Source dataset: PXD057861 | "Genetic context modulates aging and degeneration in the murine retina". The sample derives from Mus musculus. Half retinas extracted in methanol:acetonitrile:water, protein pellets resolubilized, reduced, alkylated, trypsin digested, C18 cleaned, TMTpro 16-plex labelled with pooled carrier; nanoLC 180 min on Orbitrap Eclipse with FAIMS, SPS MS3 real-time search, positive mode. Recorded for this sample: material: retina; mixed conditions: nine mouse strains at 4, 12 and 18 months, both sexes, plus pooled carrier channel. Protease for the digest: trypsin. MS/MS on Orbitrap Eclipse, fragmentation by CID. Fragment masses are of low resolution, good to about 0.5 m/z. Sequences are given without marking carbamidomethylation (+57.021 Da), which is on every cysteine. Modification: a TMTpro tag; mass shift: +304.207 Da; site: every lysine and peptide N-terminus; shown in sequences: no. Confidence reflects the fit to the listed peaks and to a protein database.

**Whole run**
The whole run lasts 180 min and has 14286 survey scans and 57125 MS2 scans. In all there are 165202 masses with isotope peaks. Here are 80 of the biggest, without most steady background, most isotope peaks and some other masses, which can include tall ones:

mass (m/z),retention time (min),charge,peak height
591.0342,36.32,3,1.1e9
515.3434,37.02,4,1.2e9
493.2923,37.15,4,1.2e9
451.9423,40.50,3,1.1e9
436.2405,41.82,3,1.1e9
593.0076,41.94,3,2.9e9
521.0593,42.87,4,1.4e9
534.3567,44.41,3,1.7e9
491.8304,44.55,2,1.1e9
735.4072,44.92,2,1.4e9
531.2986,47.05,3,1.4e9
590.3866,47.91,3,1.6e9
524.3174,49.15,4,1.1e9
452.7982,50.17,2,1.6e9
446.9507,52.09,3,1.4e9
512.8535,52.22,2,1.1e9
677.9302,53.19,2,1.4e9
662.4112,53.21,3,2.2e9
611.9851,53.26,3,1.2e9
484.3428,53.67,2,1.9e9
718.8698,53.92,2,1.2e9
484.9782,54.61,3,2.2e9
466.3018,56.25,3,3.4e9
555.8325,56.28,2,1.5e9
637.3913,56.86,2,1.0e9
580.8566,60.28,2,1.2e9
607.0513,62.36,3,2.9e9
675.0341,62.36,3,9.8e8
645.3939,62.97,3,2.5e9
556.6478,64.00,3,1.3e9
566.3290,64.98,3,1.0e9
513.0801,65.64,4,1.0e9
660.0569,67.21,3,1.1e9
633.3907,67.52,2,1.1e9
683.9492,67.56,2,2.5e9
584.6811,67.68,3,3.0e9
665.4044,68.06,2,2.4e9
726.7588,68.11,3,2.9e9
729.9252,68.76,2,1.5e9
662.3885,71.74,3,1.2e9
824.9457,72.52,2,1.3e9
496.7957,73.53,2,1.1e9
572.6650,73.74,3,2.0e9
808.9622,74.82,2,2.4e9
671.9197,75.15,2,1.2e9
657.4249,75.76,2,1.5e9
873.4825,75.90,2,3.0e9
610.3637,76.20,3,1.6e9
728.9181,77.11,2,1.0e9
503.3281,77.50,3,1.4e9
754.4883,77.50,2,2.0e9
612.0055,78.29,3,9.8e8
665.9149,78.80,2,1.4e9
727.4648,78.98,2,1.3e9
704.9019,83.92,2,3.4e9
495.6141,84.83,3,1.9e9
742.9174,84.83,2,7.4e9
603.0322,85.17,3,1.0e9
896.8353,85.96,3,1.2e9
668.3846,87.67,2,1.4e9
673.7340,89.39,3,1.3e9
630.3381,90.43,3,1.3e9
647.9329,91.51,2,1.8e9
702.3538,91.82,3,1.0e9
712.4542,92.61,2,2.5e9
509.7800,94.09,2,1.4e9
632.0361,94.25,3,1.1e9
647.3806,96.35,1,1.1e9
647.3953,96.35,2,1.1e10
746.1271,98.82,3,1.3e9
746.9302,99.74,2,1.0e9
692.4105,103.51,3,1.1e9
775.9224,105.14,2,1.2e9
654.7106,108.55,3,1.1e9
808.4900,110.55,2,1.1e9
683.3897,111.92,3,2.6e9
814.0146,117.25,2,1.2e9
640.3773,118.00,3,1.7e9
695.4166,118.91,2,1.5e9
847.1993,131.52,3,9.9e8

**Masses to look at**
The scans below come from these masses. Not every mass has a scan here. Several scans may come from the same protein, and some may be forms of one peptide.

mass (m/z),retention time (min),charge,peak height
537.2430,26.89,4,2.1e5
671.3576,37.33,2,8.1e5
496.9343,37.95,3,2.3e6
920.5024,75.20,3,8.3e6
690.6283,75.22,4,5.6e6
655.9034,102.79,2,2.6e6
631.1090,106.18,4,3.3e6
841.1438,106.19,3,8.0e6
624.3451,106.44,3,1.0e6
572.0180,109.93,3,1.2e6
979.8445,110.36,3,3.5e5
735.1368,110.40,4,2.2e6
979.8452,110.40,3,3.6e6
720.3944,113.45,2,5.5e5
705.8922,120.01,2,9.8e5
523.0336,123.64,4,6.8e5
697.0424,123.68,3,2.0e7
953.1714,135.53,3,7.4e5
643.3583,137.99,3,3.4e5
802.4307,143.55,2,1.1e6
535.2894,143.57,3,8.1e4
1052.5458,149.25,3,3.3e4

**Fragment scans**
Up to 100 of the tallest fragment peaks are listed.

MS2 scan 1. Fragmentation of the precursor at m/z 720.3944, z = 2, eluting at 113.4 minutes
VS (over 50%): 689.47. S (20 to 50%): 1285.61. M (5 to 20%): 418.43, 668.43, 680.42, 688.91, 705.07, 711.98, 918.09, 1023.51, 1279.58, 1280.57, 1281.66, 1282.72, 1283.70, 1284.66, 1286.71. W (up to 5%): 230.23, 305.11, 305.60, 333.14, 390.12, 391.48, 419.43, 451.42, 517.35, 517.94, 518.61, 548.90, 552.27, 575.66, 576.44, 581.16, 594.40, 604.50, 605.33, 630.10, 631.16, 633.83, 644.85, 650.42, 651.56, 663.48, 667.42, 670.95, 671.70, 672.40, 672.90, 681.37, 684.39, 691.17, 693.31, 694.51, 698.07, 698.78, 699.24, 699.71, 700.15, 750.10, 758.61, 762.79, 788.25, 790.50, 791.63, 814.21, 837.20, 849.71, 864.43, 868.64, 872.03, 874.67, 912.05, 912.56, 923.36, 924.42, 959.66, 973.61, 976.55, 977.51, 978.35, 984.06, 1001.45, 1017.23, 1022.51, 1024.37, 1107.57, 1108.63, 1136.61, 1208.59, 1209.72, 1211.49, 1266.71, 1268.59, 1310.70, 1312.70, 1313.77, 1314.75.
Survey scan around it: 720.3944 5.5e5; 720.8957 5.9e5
Likeliest peptide: IVSWWMTGR
Confidence: 0.90
Protein: DNA (cytosine-5)-methyltransferase 3A (Dnmt3a, O88508)
Fragment ions:
923.36 → y7+
1022.51 → y8+
418.43 → b1+
790.50 → b4+
1208.59 → b7+
419.43 → b1+ 13C
1209.72 → b7+ 13C

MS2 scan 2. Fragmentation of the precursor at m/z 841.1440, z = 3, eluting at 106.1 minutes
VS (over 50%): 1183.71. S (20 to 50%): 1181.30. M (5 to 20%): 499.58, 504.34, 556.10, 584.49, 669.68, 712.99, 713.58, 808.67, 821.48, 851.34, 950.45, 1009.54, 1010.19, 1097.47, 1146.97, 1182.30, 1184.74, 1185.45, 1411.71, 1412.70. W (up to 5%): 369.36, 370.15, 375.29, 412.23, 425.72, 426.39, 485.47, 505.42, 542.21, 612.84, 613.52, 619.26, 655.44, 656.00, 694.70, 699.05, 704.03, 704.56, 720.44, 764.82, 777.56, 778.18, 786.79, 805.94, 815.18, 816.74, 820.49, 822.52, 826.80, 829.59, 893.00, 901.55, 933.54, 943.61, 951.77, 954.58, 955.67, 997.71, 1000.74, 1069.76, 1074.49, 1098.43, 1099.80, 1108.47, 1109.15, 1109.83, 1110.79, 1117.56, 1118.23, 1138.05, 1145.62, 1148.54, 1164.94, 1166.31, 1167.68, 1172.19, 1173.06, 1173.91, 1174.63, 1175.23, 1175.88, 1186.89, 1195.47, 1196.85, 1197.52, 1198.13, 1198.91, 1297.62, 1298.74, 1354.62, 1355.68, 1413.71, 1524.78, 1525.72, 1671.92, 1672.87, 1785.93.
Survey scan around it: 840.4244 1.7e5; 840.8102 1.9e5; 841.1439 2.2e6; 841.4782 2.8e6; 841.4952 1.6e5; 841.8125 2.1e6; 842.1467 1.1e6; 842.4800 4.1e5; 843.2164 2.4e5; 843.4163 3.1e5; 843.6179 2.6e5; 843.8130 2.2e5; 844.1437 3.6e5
Likeliest peptide: KLFIGGLSFETTDESLR
Confidence: 0.99
Protein: Heterogeneous nuclear ribonucleoprotein A1 (Hnrnpa1, P49312)
Fragment ions:
504.34 → y4+
821.48 → y7+
950.45 → y8+
1097.47 → y9+
1354.62 → y12+
1411.71 → y13+
1524.78 → y14+
369.36 → b1++
499.58 → b3++
556.10 → b4++
669.68 → b7++
712.99 → b8++
786.79 → b9++
851.34 → b10++
901.55 → b11++
1009.54 → b13++
777.56 → b9-H2O++
1000.74 → b13-H2O++
505.42 → y4+ 13C
822.52 → y7+ 13C
1098.43 → y9+ 13C
1355.68 → y12+ 13C
1412.70 → y13+ 13C
1525.72 → y14+ 13C

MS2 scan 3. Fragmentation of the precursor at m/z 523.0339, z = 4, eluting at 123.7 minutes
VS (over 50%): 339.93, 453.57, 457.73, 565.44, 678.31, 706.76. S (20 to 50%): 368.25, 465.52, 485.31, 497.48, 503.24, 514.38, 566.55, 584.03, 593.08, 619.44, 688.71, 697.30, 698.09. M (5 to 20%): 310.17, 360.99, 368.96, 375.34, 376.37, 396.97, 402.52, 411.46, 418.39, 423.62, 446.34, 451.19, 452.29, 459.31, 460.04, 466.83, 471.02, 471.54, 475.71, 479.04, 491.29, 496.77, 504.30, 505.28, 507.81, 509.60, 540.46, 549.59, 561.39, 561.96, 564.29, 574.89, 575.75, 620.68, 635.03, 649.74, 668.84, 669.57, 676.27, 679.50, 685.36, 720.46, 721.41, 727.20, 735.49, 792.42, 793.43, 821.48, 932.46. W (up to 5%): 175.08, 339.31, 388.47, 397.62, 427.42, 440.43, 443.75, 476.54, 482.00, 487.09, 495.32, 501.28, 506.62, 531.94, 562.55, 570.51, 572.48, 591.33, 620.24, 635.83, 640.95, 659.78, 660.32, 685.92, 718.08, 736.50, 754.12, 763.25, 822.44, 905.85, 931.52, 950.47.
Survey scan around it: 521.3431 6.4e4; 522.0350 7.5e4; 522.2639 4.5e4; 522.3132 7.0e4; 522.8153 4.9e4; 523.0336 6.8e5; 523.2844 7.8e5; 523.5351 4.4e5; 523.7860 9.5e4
Relative to scan 2, the neutral mass is about 432.30 Da lighter. Shared peaks include scan 2's y7+ and y8+. Moved by the same mass, divided by the ion's charge: that scan's b4++ to 339.93 (b3++ here), b10++ to 635.03 (b9++ here).
Likeliest peptide: LFIGGLSFETTDESLR
Confidence: 0.99
Protein: Heterogeneous nuclear ribonucleoprotein A1 (Hnrnpa1, P49312)
Fragment ions:
175.08 → y1+
375.34 → y3+
619.44 → y5+
720.46 → y6+
821.48 → y7+
411.46 → y7++
950.47 → y8+
475.71 → y8++
549.59 → y9++
593.08 → y10++
706.76 → y13++
418.39 → b1+
565.44 → b2+
339.93 → b3++
735.49 → b4+
792.42 → b5+
635.03 → b9++
678.31 → b3+ or y12++
566.55 → b2+ 13C
620.24 → y5+ 13C
721.41 → y6+ 13C
822.44 → y7+ 13C

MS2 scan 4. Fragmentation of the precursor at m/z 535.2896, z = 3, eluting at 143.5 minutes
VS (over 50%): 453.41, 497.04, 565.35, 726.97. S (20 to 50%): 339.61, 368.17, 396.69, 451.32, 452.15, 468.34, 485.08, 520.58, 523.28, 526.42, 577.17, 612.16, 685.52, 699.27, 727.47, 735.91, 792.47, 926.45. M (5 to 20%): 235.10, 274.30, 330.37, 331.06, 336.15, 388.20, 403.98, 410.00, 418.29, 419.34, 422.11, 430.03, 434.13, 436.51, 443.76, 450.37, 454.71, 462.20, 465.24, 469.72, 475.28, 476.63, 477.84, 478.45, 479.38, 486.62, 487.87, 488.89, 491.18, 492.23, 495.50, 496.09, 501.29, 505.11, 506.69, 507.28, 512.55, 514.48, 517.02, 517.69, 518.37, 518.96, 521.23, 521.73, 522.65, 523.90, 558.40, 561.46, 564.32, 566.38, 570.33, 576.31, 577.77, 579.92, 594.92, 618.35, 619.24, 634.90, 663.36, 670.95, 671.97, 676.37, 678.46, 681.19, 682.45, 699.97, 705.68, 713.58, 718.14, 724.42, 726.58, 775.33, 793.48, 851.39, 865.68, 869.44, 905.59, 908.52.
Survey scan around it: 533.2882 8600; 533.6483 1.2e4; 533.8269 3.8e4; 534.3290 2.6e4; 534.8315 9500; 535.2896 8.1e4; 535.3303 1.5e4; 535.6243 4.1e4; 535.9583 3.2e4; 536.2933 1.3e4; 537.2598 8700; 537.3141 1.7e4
Compared with scan 3, the neutral mass is about 485.26 Da lighter. Shared peaks include scan 3's b1+, b2+, b5+ and b9++. Shifted by that mass: scan 3's y6+ to 235.10 (y2+ here), y7+ to 336.15 (y3+ here), y8+ to 465.24 (y4+ here).
Likeliest peptide: LFIGGLSFETTD
Confidence: 0.90
Protein: Heterogeneous nuclear ribonucleoprotein A1 (Hnrnpa1, P49312) (or a close relative)
Fragment ions:
235.10 → y2+
336.15 → y3+
465.24 → y4+
612.16 → y5+
699.27 → y6+
869.44 → y8+
926.45 → y9+
418.29 → b1+
565.35 → b2+
678.46 → b3+
792.47 → b5+
905.59 → b6+
453.41 → b6++
497.04 → b7++
570.33 → b8++
634.90 → b9++
685.52 → b10++
735.91 → b11++
726.97 → b11-H2O++
566.38 → b2+ 13C
793.48 → b5+ 13C

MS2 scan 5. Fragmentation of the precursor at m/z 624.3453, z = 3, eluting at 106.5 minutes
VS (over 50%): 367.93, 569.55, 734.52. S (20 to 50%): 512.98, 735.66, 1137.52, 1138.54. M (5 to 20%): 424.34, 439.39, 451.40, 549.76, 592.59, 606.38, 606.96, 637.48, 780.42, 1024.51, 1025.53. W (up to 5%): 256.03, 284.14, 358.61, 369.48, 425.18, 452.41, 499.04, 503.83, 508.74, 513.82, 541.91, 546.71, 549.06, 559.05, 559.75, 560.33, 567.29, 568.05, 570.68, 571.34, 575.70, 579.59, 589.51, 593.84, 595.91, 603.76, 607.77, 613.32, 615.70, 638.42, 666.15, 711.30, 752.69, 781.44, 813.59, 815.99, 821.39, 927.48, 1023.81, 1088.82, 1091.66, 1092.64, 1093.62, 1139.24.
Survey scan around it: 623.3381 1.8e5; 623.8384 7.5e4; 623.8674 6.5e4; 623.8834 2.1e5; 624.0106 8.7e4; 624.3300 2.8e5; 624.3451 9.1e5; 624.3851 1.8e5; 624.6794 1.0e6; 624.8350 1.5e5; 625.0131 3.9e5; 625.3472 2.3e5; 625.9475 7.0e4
Likeliest peptide: GSTDDPFLPWK
Confidence: 0.99
Protein: Serine hydrolase RBBP9 (Rbbp9, O88851)
Fragment ions:
451.40 → y1+
637.48 → y2+
734.52 → y3+
367.93 → y3++
424.34 → y4++
1091.66 → y6+
603.76 → y7++
780.42 → b5+
439.39 → b6++
1024.51 → b7+
512.98 → b7++
1137.52 → b8+
569.55 → b8++
452.41 → y1+ 13C
638.42 → y2+ 13C
735.66 → y3+ 13C
781.44 → b5+ 13C
1025.53 → b7+ 13C
1138.54 → b8+ 13C

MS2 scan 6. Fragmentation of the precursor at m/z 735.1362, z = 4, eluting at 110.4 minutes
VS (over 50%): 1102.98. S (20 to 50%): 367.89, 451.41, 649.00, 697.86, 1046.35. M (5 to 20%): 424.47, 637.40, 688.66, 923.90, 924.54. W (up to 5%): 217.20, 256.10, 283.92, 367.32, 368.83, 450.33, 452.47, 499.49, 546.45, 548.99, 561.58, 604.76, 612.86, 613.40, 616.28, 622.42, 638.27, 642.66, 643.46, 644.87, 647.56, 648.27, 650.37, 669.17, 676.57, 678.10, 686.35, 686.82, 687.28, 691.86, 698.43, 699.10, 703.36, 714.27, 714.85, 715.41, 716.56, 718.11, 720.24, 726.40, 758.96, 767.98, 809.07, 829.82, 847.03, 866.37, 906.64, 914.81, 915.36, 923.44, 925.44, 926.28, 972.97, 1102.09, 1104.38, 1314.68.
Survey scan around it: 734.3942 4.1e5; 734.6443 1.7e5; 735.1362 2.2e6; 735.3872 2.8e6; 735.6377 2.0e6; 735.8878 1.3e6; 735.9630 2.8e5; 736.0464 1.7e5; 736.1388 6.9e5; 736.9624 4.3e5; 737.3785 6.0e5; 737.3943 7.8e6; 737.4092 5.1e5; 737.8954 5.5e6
Relative to scan 5, this peptide measures about 1066.50 Da heavier. The peaks in common include scan 5's y1+, y2+, y3++ and y4++. Shifted by that mass, divided by the ion's charge: that scan's b7++ to 1046.35 (b16++ here), b8++ to 1102.98 (b17++ here).
Likeliest peptide: ANCPHIVQFGSTDDPFLPWK
Confidence: 0.99
Protein: Serine hydrolase RBBP9 (Rbbp9, O88851)
Fragment ions:
451.41 → y1+
637.40 → y2+
367.89 → y3++
424.47 → y4++
548.99 → b7++
612.86 → b8++
686.35 → b9++
923.90 → b14++
1046.35 → b16++
1102.98 → b17++
716.56 → y3-H2O+
622.42 → a3+
452.47 → y1+ 13C

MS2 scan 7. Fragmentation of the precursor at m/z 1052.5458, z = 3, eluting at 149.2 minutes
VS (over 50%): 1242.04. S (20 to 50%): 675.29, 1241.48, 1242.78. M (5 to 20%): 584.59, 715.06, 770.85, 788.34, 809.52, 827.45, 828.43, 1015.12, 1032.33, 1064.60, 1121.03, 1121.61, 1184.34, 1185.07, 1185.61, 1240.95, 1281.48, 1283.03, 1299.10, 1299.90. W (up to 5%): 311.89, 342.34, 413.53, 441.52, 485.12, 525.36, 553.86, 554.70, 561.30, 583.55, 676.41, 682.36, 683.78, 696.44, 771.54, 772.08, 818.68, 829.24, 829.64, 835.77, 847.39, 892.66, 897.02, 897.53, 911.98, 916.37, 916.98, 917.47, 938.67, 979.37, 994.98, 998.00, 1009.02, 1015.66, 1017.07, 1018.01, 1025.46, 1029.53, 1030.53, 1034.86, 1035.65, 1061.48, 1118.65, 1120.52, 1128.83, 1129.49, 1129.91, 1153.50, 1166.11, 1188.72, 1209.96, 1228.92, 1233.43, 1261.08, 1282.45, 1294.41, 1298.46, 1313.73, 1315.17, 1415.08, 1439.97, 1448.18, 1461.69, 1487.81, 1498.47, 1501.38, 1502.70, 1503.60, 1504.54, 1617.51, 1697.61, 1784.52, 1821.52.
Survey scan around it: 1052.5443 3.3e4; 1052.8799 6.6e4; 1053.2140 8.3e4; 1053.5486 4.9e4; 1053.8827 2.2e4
Likeliest peptide: LTRPGSSYFNLNPFEVLQIDPEVTD
Confidence: 0.90
Protein: DnaJ homolog subfamily C member 8 (Dnajc8, Q6NZB0)
Fragment ions:
675.29 → y6+
788.34 → y7+
916.37 → y8+
1029.53 → y9+
770.85 → b11++
828.43 → b12++
1121.03 → b17++
1185.07 → b18++
1241.48 → b19++
1299.10 → b20++
676.41 → y6+ 13C
1030.53 → y9+ 13C

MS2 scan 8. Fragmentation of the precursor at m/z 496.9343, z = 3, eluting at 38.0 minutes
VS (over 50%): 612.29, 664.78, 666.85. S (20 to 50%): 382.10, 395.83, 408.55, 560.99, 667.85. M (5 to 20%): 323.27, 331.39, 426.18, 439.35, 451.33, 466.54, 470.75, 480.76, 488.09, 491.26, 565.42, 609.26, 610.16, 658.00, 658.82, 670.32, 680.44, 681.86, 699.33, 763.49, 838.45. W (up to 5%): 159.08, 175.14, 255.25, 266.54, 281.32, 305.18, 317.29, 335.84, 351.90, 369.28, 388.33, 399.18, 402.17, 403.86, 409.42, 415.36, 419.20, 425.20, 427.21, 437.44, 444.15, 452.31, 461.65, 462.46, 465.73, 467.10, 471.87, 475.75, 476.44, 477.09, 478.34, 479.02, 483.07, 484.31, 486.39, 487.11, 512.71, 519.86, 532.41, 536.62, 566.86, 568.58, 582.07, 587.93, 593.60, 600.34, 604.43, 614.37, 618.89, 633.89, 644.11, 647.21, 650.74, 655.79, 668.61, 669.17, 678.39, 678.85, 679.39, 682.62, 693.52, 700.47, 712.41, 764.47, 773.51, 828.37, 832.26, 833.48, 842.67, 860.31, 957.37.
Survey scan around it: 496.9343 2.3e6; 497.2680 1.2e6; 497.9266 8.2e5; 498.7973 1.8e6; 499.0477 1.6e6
Likeliest peptide: AREESWGPPR
Confidence: 0.99
Protein: Eukaryotic translation initiation factor 3 subunit A (Eif3a, P23116)
Fragment ions:
175.14 → y1+
369.28 → y3+
426.18 → y4+
612.29 → y5+
699.33 → y6+
828.37 → y7+
957.37 → y8+
395.83 → b4++
560.99 → b7++
491.26 → precursor-H2O+++
159.08 → imm. W
427.21 → y4+ 13C
700.47 → y6+ 13C

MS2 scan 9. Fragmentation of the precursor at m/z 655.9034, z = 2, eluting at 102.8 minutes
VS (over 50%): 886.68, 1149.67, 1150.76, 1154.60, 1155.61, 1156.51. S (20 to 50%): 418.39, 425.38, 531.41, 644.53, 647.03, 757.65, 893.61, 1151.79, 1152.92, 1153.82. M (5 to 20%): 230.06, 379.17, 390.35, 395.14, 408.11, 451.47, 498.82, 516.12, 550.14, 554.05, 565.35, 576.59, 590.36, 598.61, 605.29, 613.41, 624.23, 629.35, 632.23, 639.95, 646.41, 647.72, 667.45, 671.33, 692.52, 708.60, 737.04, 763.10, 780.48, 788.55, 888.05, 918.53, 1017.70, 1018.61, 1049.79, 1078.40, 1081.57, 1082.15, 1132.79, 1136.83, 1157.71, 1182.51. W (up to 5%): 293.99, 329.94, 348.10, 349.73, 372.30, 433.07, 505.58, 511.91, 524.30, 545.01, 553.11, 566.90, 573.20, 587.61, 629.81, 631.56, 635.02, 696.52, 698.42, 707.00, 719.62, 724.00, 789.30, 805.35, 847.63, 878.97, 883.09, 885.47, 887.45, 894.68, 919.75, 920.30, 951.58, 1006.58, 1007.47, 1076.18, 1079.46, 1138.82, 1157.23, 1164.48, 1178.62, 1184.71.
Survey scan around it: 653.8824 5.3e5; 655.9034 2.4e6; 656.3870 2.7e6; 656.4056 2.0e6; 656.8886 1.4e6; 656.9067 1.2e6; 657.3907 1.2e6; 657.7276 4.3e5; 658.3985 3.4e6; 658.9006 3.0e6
Likeliest peptide: LLILEYSR
Confidence: 0.99
Protein: Nardilysin (Nrdc, Q8BHG1)
Fragment ions:
425.38 → y3+
667.45 → y5+
780.48 → y6+
893.61 → y7+
418.39 → b1+
531.41 → b2+
644.53 → b3+
757.65 → b4+
886.68 → b5+
1049.79 → b6+
1136.83 → b7+
390.35 → a1+
647.03 → precursor-H2O++
894.68 → y7+ 13C

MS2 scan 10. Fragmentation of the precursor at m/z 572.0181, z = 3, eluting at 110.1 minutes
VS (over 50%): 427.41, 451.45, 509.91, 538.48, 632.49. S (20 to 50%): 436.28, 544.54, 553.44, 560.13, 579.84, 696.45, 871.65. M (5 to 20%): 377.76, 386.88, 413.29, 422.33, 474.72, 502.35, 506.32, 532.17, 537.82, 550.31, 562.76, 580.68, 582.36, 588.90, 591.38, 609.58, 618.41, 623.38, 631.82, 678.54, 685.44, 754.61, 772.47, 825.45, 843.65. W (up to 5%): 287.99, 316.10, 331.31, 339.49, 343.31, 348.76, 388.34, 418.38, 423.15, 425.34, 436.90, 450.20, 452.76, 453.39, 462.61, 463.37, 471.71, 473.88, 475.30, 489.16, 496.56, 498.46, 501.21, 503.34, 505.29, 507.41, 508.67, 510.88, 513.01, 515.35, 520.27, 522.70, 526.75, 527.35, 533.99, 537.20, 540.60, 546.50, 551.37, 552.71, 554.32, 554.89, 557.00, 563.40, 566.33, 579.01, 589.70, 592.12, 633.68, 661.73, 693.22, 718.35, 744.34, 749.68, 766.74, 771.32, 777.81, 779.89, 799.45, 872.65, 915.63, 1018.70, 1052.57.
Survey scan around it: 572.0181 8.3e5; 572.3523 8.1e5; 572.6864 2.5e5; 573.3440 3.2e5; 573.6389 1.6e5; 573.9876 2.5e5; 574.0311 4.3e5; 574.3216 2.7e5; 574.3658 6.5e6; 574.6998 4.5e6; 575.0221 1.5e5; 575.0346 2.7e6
Likeliest peptide: LGPLSVFSASK
Confidence: 0.99
Protein: Rhophilin-2 (Rhpn2, Q8BWR8)
Fragment ions:
451.45 → y1+
538.48 → y2+
609.58 → y3+
696.45 → y4+
843.65 → y5+
422.33 → y5++
418.38 → b1+
685.44 → b4+
772.47 → b5+
386.88 → b5++
871.65 → b6+
436.28 → b6++
1018.70 → b7+
509.91 → b7++
553.44 → b8++
588.90 → b9++
632.49 → b10++
591.38 → y3-H2O+
678.54 → y4-H2O+
413.29 → y5-H2O++
754.61 → b5-H2O+
377.76 → b5-H2O++
427.41 → b6-H2O++
579.84 → b9-H2O++
623.38 → b10-H2O++
544.54 → a3+ or b8-H2O++
872.65 → b6+ 13C

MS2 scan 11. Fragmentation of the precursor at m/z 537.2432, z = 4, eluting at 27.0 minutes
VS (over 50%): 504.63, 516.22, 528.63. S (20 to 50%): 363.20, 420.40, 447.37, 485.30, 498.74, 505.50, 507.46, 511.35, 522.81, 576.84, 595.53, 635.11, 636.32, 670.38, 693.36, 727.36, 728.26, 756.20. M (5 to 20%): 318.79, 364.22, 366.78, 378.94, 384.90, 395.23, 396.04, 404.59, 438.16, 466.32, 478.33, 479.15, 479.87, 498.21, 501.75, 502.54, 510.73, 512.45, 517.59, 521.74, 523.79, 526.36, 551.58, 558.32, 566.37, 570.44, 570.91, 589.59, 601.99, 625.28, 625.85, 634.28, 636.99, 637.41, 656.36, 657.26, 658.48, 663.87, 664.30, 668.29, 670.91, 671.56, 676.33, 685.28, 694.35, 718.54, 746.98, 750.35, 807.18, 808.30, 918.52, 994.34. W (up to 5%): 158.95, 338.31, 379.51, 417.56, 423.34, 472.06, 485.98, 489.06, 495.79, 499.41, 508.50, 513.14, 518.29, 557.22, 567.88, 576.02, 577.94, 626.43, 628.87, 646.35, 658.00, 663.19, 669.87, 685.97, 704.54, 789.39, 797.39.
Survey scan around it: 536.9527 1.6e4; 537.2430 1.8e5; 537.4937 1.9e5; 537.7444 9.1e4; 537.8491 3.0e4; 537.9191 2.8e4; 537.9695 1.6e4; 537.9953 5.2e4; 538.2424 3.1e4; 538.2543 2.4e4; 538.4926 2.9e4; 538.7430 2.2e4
Likeliest peptide: DSEGWDHAHGGGTGDTSR
Confidence: 0.99
Protein: Rabphilin-3A (Rph3a, P47708)
Fragment ions:
363.20 → y3+
478.33 → y4+
750.35 → y8+
576.84 → y12++
384.90 → y12+++
634.28 → y13++
420.40 → b1+
566.37 → b7++
670.38 → b9++
518.29 → y5-NH3+
395.23 → y9-H2O++
485.30 → y14+++ or b11+++
504.63 → y15+++ or b12+++
636.32 → y6+ or b3+
693.36 → y7+ or b4+
718.54 → b11-H2O++ or y14-H2O++
727.36 → y14++ or b11++
746.98 → b12-H2O++ or y15-H2O++
756.20 → b12++ or y15++
364.22 → y3+ 13C

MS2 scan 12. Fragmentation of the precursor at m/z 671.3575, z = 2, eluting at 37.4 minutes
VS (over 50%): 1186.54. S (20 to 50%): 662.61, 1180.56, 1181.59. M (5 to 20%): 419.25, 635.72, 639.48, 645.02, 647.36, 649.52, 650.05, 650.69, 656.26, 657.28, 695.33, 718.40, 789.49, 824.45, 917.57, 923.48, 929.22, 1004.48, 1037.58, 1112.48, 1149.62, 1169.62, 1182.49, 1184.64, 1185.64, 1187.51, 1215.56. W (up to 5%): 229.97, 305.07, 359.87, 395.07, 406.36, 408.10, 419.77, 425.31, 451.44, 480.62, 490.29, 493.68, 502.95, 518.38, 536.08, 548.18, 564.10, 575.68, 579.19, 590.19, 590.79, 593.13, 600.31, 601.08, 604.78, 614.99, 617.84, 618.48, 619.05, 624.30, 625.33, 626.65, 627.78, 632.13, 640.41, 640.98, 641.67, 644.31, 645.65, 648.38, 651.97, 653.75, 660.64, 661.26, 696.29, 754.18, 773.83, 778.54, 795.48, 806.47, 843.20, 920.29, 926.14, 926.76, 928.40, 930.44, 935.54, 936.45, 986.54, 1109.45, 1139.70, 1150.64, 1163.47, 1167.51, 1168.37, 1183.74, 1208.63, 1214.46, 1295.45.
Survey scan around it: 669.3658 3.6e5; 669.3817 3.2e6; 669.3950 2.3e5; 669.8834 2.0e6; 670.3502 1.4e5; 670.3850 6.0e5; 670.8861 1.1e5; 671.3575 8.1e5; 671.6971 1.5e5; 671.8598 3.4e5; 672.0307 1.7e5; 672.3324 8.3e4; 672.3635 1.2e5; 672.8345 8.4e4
Likeliest peptide: unidentified

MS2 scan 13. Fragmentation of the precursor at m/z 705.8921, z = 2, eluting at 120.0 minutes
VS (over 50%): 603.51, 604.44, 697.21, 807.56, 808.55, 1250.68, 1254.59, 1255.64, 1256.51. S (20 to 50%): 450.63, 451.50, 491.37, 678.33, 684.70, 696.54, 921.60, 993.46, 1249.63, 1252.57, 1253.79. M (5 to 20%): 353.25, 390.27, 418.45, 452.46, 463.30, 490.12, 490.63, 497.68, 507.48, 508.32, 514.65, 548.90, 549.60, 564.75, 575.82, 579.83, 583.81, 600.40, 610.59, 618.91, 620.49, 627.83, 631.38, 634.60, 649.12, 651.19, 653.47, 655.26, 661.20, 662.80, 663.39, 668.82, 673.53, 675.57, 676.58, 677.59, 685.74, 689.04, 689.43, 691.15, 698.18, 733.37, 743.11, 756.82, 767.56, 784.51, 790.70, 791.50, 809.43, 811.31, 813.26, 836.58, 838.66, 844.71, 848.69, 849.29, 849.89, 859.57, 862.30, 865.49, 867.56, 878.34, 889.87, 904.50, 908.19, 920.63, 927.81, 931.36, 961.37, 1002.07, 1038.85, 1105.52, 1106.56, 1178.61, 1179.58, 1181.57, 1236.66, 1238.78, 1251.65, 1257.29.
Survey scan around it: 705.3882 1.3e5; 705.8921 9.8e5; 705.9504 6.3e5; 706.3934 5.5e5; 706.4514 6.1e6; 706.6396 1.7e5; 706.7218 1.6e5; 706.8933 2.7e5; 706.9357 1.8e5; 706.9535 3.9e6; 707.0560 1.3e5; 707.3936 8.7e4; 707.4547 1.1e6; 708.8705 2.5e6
Likeliest peptide: LMEILNSMR
Confidence: 0.90
Protein: CBP80/20-dependent translation initiation factor (Ctif, E9Q1U6)
Fragment ions:
620.49 → y5+
733.37 → y6+
862.30 → y7+
993.46 → y8+
418.45 → b1+
678.33 → b3+
791.50 → b4+
904.50 → b5+
1105.52 → b7+
1236.66 → b8+
390.27 → a1+
697.21 → precursor-H2O++
1106.56 → b7+ 13C

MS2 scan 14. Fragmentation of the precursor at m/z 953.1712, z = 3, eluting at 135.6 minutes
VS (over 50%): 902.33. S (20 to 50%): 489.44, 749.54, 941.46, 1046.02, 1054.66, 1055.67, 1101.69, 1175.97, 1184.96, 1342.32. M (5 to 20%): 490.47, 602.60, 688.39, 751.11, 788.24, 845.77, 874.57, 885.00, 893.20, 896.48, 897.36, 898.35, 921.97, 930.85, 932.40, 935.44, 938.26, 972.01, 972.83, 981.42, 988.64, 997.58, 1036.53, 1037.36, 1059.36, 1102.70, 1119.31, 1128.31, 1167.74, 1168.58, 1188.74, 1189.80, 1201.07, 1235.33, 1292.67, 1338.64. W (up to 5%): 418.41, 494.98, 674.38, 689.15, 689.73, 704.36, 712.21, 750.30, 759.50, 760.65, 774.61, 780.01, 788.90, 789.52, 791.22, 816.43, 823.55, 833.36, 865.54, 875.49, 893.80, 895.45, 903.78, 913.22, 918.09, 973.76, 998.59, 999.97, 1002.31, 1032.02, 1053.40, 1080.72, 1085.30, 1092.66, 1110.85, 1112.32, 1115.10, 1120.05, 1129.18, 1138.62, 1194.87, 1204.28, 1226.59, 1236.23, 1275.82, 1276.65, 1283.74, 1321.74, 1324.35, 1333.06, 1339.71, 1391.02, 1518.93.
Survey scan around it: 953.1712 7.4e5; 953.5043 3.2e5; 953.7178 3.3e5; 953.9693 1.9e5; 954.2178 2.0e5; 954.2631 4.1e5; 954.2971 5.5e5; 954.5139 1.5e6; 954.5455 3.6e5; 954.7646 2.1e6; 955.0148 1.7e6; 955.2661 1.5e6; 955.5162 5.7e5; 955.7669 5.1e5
Likeliest peptide: INGVWNLSSDQGNLGTFFITNVR at M+1
Confidence: 0.45
Other candidates: INGVWNLSSDQGN[Deamidated]LGTFFITNVR (prob. 0.40); INGVWNLSSDQ[Deamidated]GNLGTFFITNVR (prob. 0.10)
Deamidation and a 13C precursor both add about 1 Da.
Protein: BBSome complex member BBS5 (Bbs5, Q9CZQ9)
Fragment ions for the leading candidate:
489.44 → y4+
602.60 → y5+
749.54 → y6+
896.48 → y7+
997.58 → y8+
1054.66 → y9+
1167.74 → y10+
935.44 → y17++
1085.30 → y19++
418.41 → b1+
688.39 → b4+
874.57 → b5+
988.64 → b6+
1101.69 → b7+
1188.74 → b8+
1275.82 → b9+
1518.93 → b11+
845.77 → b13++
902.33 → b14++
1128.31 → b18++
1184.96 → b19++
1046.02 → b17-H2O++
1119.31 → b18-H2O++
1175.97 → b19-H2O++
490.47 → y4+ 13C
875.49 → b5+ 13C
897.36 → y7+ 13C
998.59 → y8+ 13C
1055.67 → y9+ 13C
1102.70 → b7+ 13C
1168.58 → y10+ 13C
1189.80 → b8+ 13C

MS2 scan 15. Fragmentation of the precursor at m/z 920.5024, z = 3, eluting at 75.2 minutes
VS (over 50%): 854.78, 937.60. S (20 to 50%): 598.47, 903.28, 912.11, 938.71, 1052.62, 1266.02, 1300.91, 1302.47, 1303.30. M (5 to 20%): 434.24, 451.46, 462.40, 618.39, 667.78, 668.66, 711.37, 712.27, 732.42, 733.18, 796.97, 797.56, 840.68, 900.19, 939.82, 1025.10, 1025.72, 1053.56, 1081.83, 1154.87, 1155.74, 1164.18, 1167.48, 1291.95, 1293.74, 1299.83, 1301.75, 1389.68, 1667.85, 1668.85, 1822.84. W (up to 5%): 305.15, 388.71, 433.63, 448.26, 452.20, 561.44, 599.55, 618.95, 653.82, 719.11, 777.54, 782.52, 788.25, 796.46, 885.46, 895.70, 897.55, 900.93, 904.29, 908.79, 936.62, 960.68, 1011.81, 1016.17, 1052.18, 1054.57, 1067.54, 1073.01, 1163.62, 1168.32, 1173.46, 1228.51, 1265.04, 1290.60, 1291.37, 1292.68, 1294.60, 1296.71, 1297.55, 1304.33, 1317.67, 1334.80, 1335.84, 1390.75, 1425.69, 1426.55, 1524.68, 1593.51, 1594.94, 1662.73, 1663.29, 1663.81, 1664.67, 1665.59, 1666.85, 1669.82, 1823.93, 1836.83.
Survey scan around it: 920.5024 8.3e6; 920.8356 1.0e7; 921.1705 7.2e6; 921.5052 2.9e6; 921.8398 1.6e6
Likeliest peptide: EGKPTNVEEDDPELFK
Confidence: 0.99
Protein: DnaJ homolog subfamily C member 8 (Dnajc8, Q6NZB0)
Fragment ions:
451.46 → y1+
598.47 → y2+
711.37 → y3+
840.68 → y4+
937.60 → y5+
1052.62 → y6+
1167.48 → y7+
1296.71 → y8+
1425.69 → y9+
1524.68 → y10+
1836.83 → y13+
1163.62 → y15++
434.24 → b1+
462.40 → b3++
618.39 → b6++
1334.80 → b7+
667.78 → b7++
732.42 → b8++
796.97 → b9++
854.78 → b10++
1822.84 → b11+
912.11 → b11++
960.68 → b12++
1025.10 → b13++
1081.83 → b14++
903.28 → b11-H2O++
895.70 → a3+
599.55 → y2+ 13C
938.71 → y5+ 13C
1053.56 → y6+ 13C
1168.32 → y7+ 13C
1297.55 → y8+ 13C
1335.84 → b7+ 13C
1426.55 → y9+ 13C
1823.93 → b11+ 13C

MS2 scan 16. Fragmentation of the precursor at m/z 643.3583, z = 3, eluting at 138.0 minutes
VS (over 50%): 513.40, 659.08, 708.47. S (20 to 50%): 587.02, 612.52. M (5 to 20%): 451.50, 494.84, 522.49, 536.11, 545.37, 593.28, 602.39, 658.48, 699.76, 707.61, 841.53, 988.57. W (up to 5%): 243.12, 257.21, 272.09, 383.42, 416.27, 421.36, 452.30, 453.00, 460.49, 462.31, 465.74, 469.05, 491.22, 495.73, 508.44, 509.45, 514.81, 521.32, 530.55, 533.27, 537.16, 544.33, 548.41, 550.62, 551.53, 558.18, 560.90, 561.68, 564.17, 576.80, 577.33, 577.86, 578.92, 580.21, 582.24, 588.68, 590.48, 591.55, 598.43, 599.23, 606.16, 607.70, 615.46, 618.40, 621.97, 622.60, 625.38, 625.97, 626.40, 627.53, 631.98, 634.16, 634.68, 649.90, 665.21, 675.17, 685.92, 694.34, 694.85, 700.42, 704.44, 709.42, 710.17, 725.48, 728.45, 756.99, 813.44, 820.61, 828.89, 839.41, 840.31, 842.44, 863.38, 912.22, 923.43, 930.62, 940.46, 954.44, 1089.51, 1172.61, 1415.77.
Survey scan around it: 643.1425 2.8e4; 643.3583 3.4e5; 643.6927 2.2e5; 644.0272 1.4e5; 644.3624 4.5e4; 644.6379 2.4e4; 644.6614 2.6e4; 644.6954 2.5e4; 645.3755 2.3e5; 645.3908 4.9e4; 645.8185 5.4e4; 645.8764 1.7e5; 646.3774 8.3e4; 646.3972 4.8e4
Likeliest peptide: FEFIFTNLVPGSPR
Confidence: 0.99
Protein: BBSome complex member BBS5 (Bbs5, Q9CZQ9)
Fragment ions:
416.27 → y4+
513.40 → y5+
612.52 → y6+
725.48 → y7+
839.41 → y8+
728.45 → b3+
841.53 → b4+
421.36 → b4++
988.57 → b5+
494.84 → b5++
545.37 → b6++
602.39 → b7++
659.08 → b8++
708.47 → b9++
756.99 → b10++
828.89 → b12++
536.11 → y10-NH3++
593.28 → b7-H2O++
699.76 → b9-H2O++
840.31 → y8+ 13C
842.44 → b4+ 13C

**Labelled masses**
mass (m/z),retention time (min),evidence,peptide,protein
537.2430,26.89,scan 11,DSEGWDHAHGGGTGDTSR,Rph3a
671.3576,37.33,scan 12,unassigned,-
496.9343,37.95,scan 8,AREESWGPPR,Eif3a
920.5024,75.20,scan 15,EGKPTNVEEDDPELFK,Dnajc8
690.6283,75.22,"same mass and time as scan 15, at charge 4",EGKPTNVEEDDPELFK,Dnajc8
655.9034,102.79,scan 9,LLILEYSR,Nrdc
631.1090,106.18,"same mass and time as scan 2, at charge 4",KLFIGGLSFETTDESLR,Hnrnpa1
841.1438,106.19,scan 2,KLFIGGLSFETTDESLR,Hnrnpa1
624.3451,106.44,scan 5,GSTDDPFLPWK,Rbbp9
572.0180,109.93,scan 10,LGPLSVFSASK,Rhpn2
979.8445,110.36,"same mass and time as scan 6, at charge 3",ANCPHIVQFGSTDDPFLPWK,Rbbp9
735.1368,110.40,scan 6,ANCPHIVQFGSTDDPFLPWK,Rbbp9
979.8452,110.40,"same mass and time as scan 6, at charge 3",ANCPHIVQFGSTDDPFLPWK,Rbbp9
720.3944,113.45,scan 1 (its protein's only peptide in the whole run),IVSWWMTGR,Dnmt3a (rests on one peptide)
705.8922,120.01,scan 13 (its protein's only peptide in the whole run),LMEILNSMR,Ctif (rests on one peptide)
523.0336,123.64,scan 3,LFIGGLSFETTDESLR,Hnrnpa1
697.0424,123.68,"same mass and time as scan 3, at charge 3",LFIGGLSFETTDESLR,Hnrnpa1
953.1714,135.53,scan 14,INGVWNLSSDQGNLGTFFITNVR at M+1 (uncertain),Bbs5
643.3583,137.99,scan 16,FEFIFTNLVPGSPR,Bbs5
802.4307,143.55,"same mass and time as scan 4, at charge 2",LFIGGLSFETTD,Hnrnpa1 (or a close relative)
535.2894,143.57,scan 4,LFIGGLSFETTD,Hnrnpa1 (or a close relative)
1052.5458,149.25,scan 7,LTRPGSSYFNLNPFEVLQIDPEVTD,Dnajc8

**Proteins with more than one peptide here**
- Scans 2, 3 and 4: 3 peptides of Heterogeneous nuclear ribonucleoprotein A1 (Hnrnpa1, P49312). These scans cover residues 15-31 of its 320 residues. 1 of the peptides could also come from a close relative.
- Scans 5 and 6: 2 peptides of Serine hydrolase RBBP9 (Rbbp9, O88851). These scans cover residues 125-144 of its 186 residues.
- Scans 7 and 15: 2 peptides of DnaJ homolog subfamily C member 8 (Dnajc8, Q6NZB0). These scans cover residues 46-70 and 144-159 of its 253 residues.
- Scans 14 and 16: 2 peptides of BBSome complex member BBS5 (Bbs5, Q9CZQ9). These scans cover residues 106-119 and 164-186 of its 341 residues.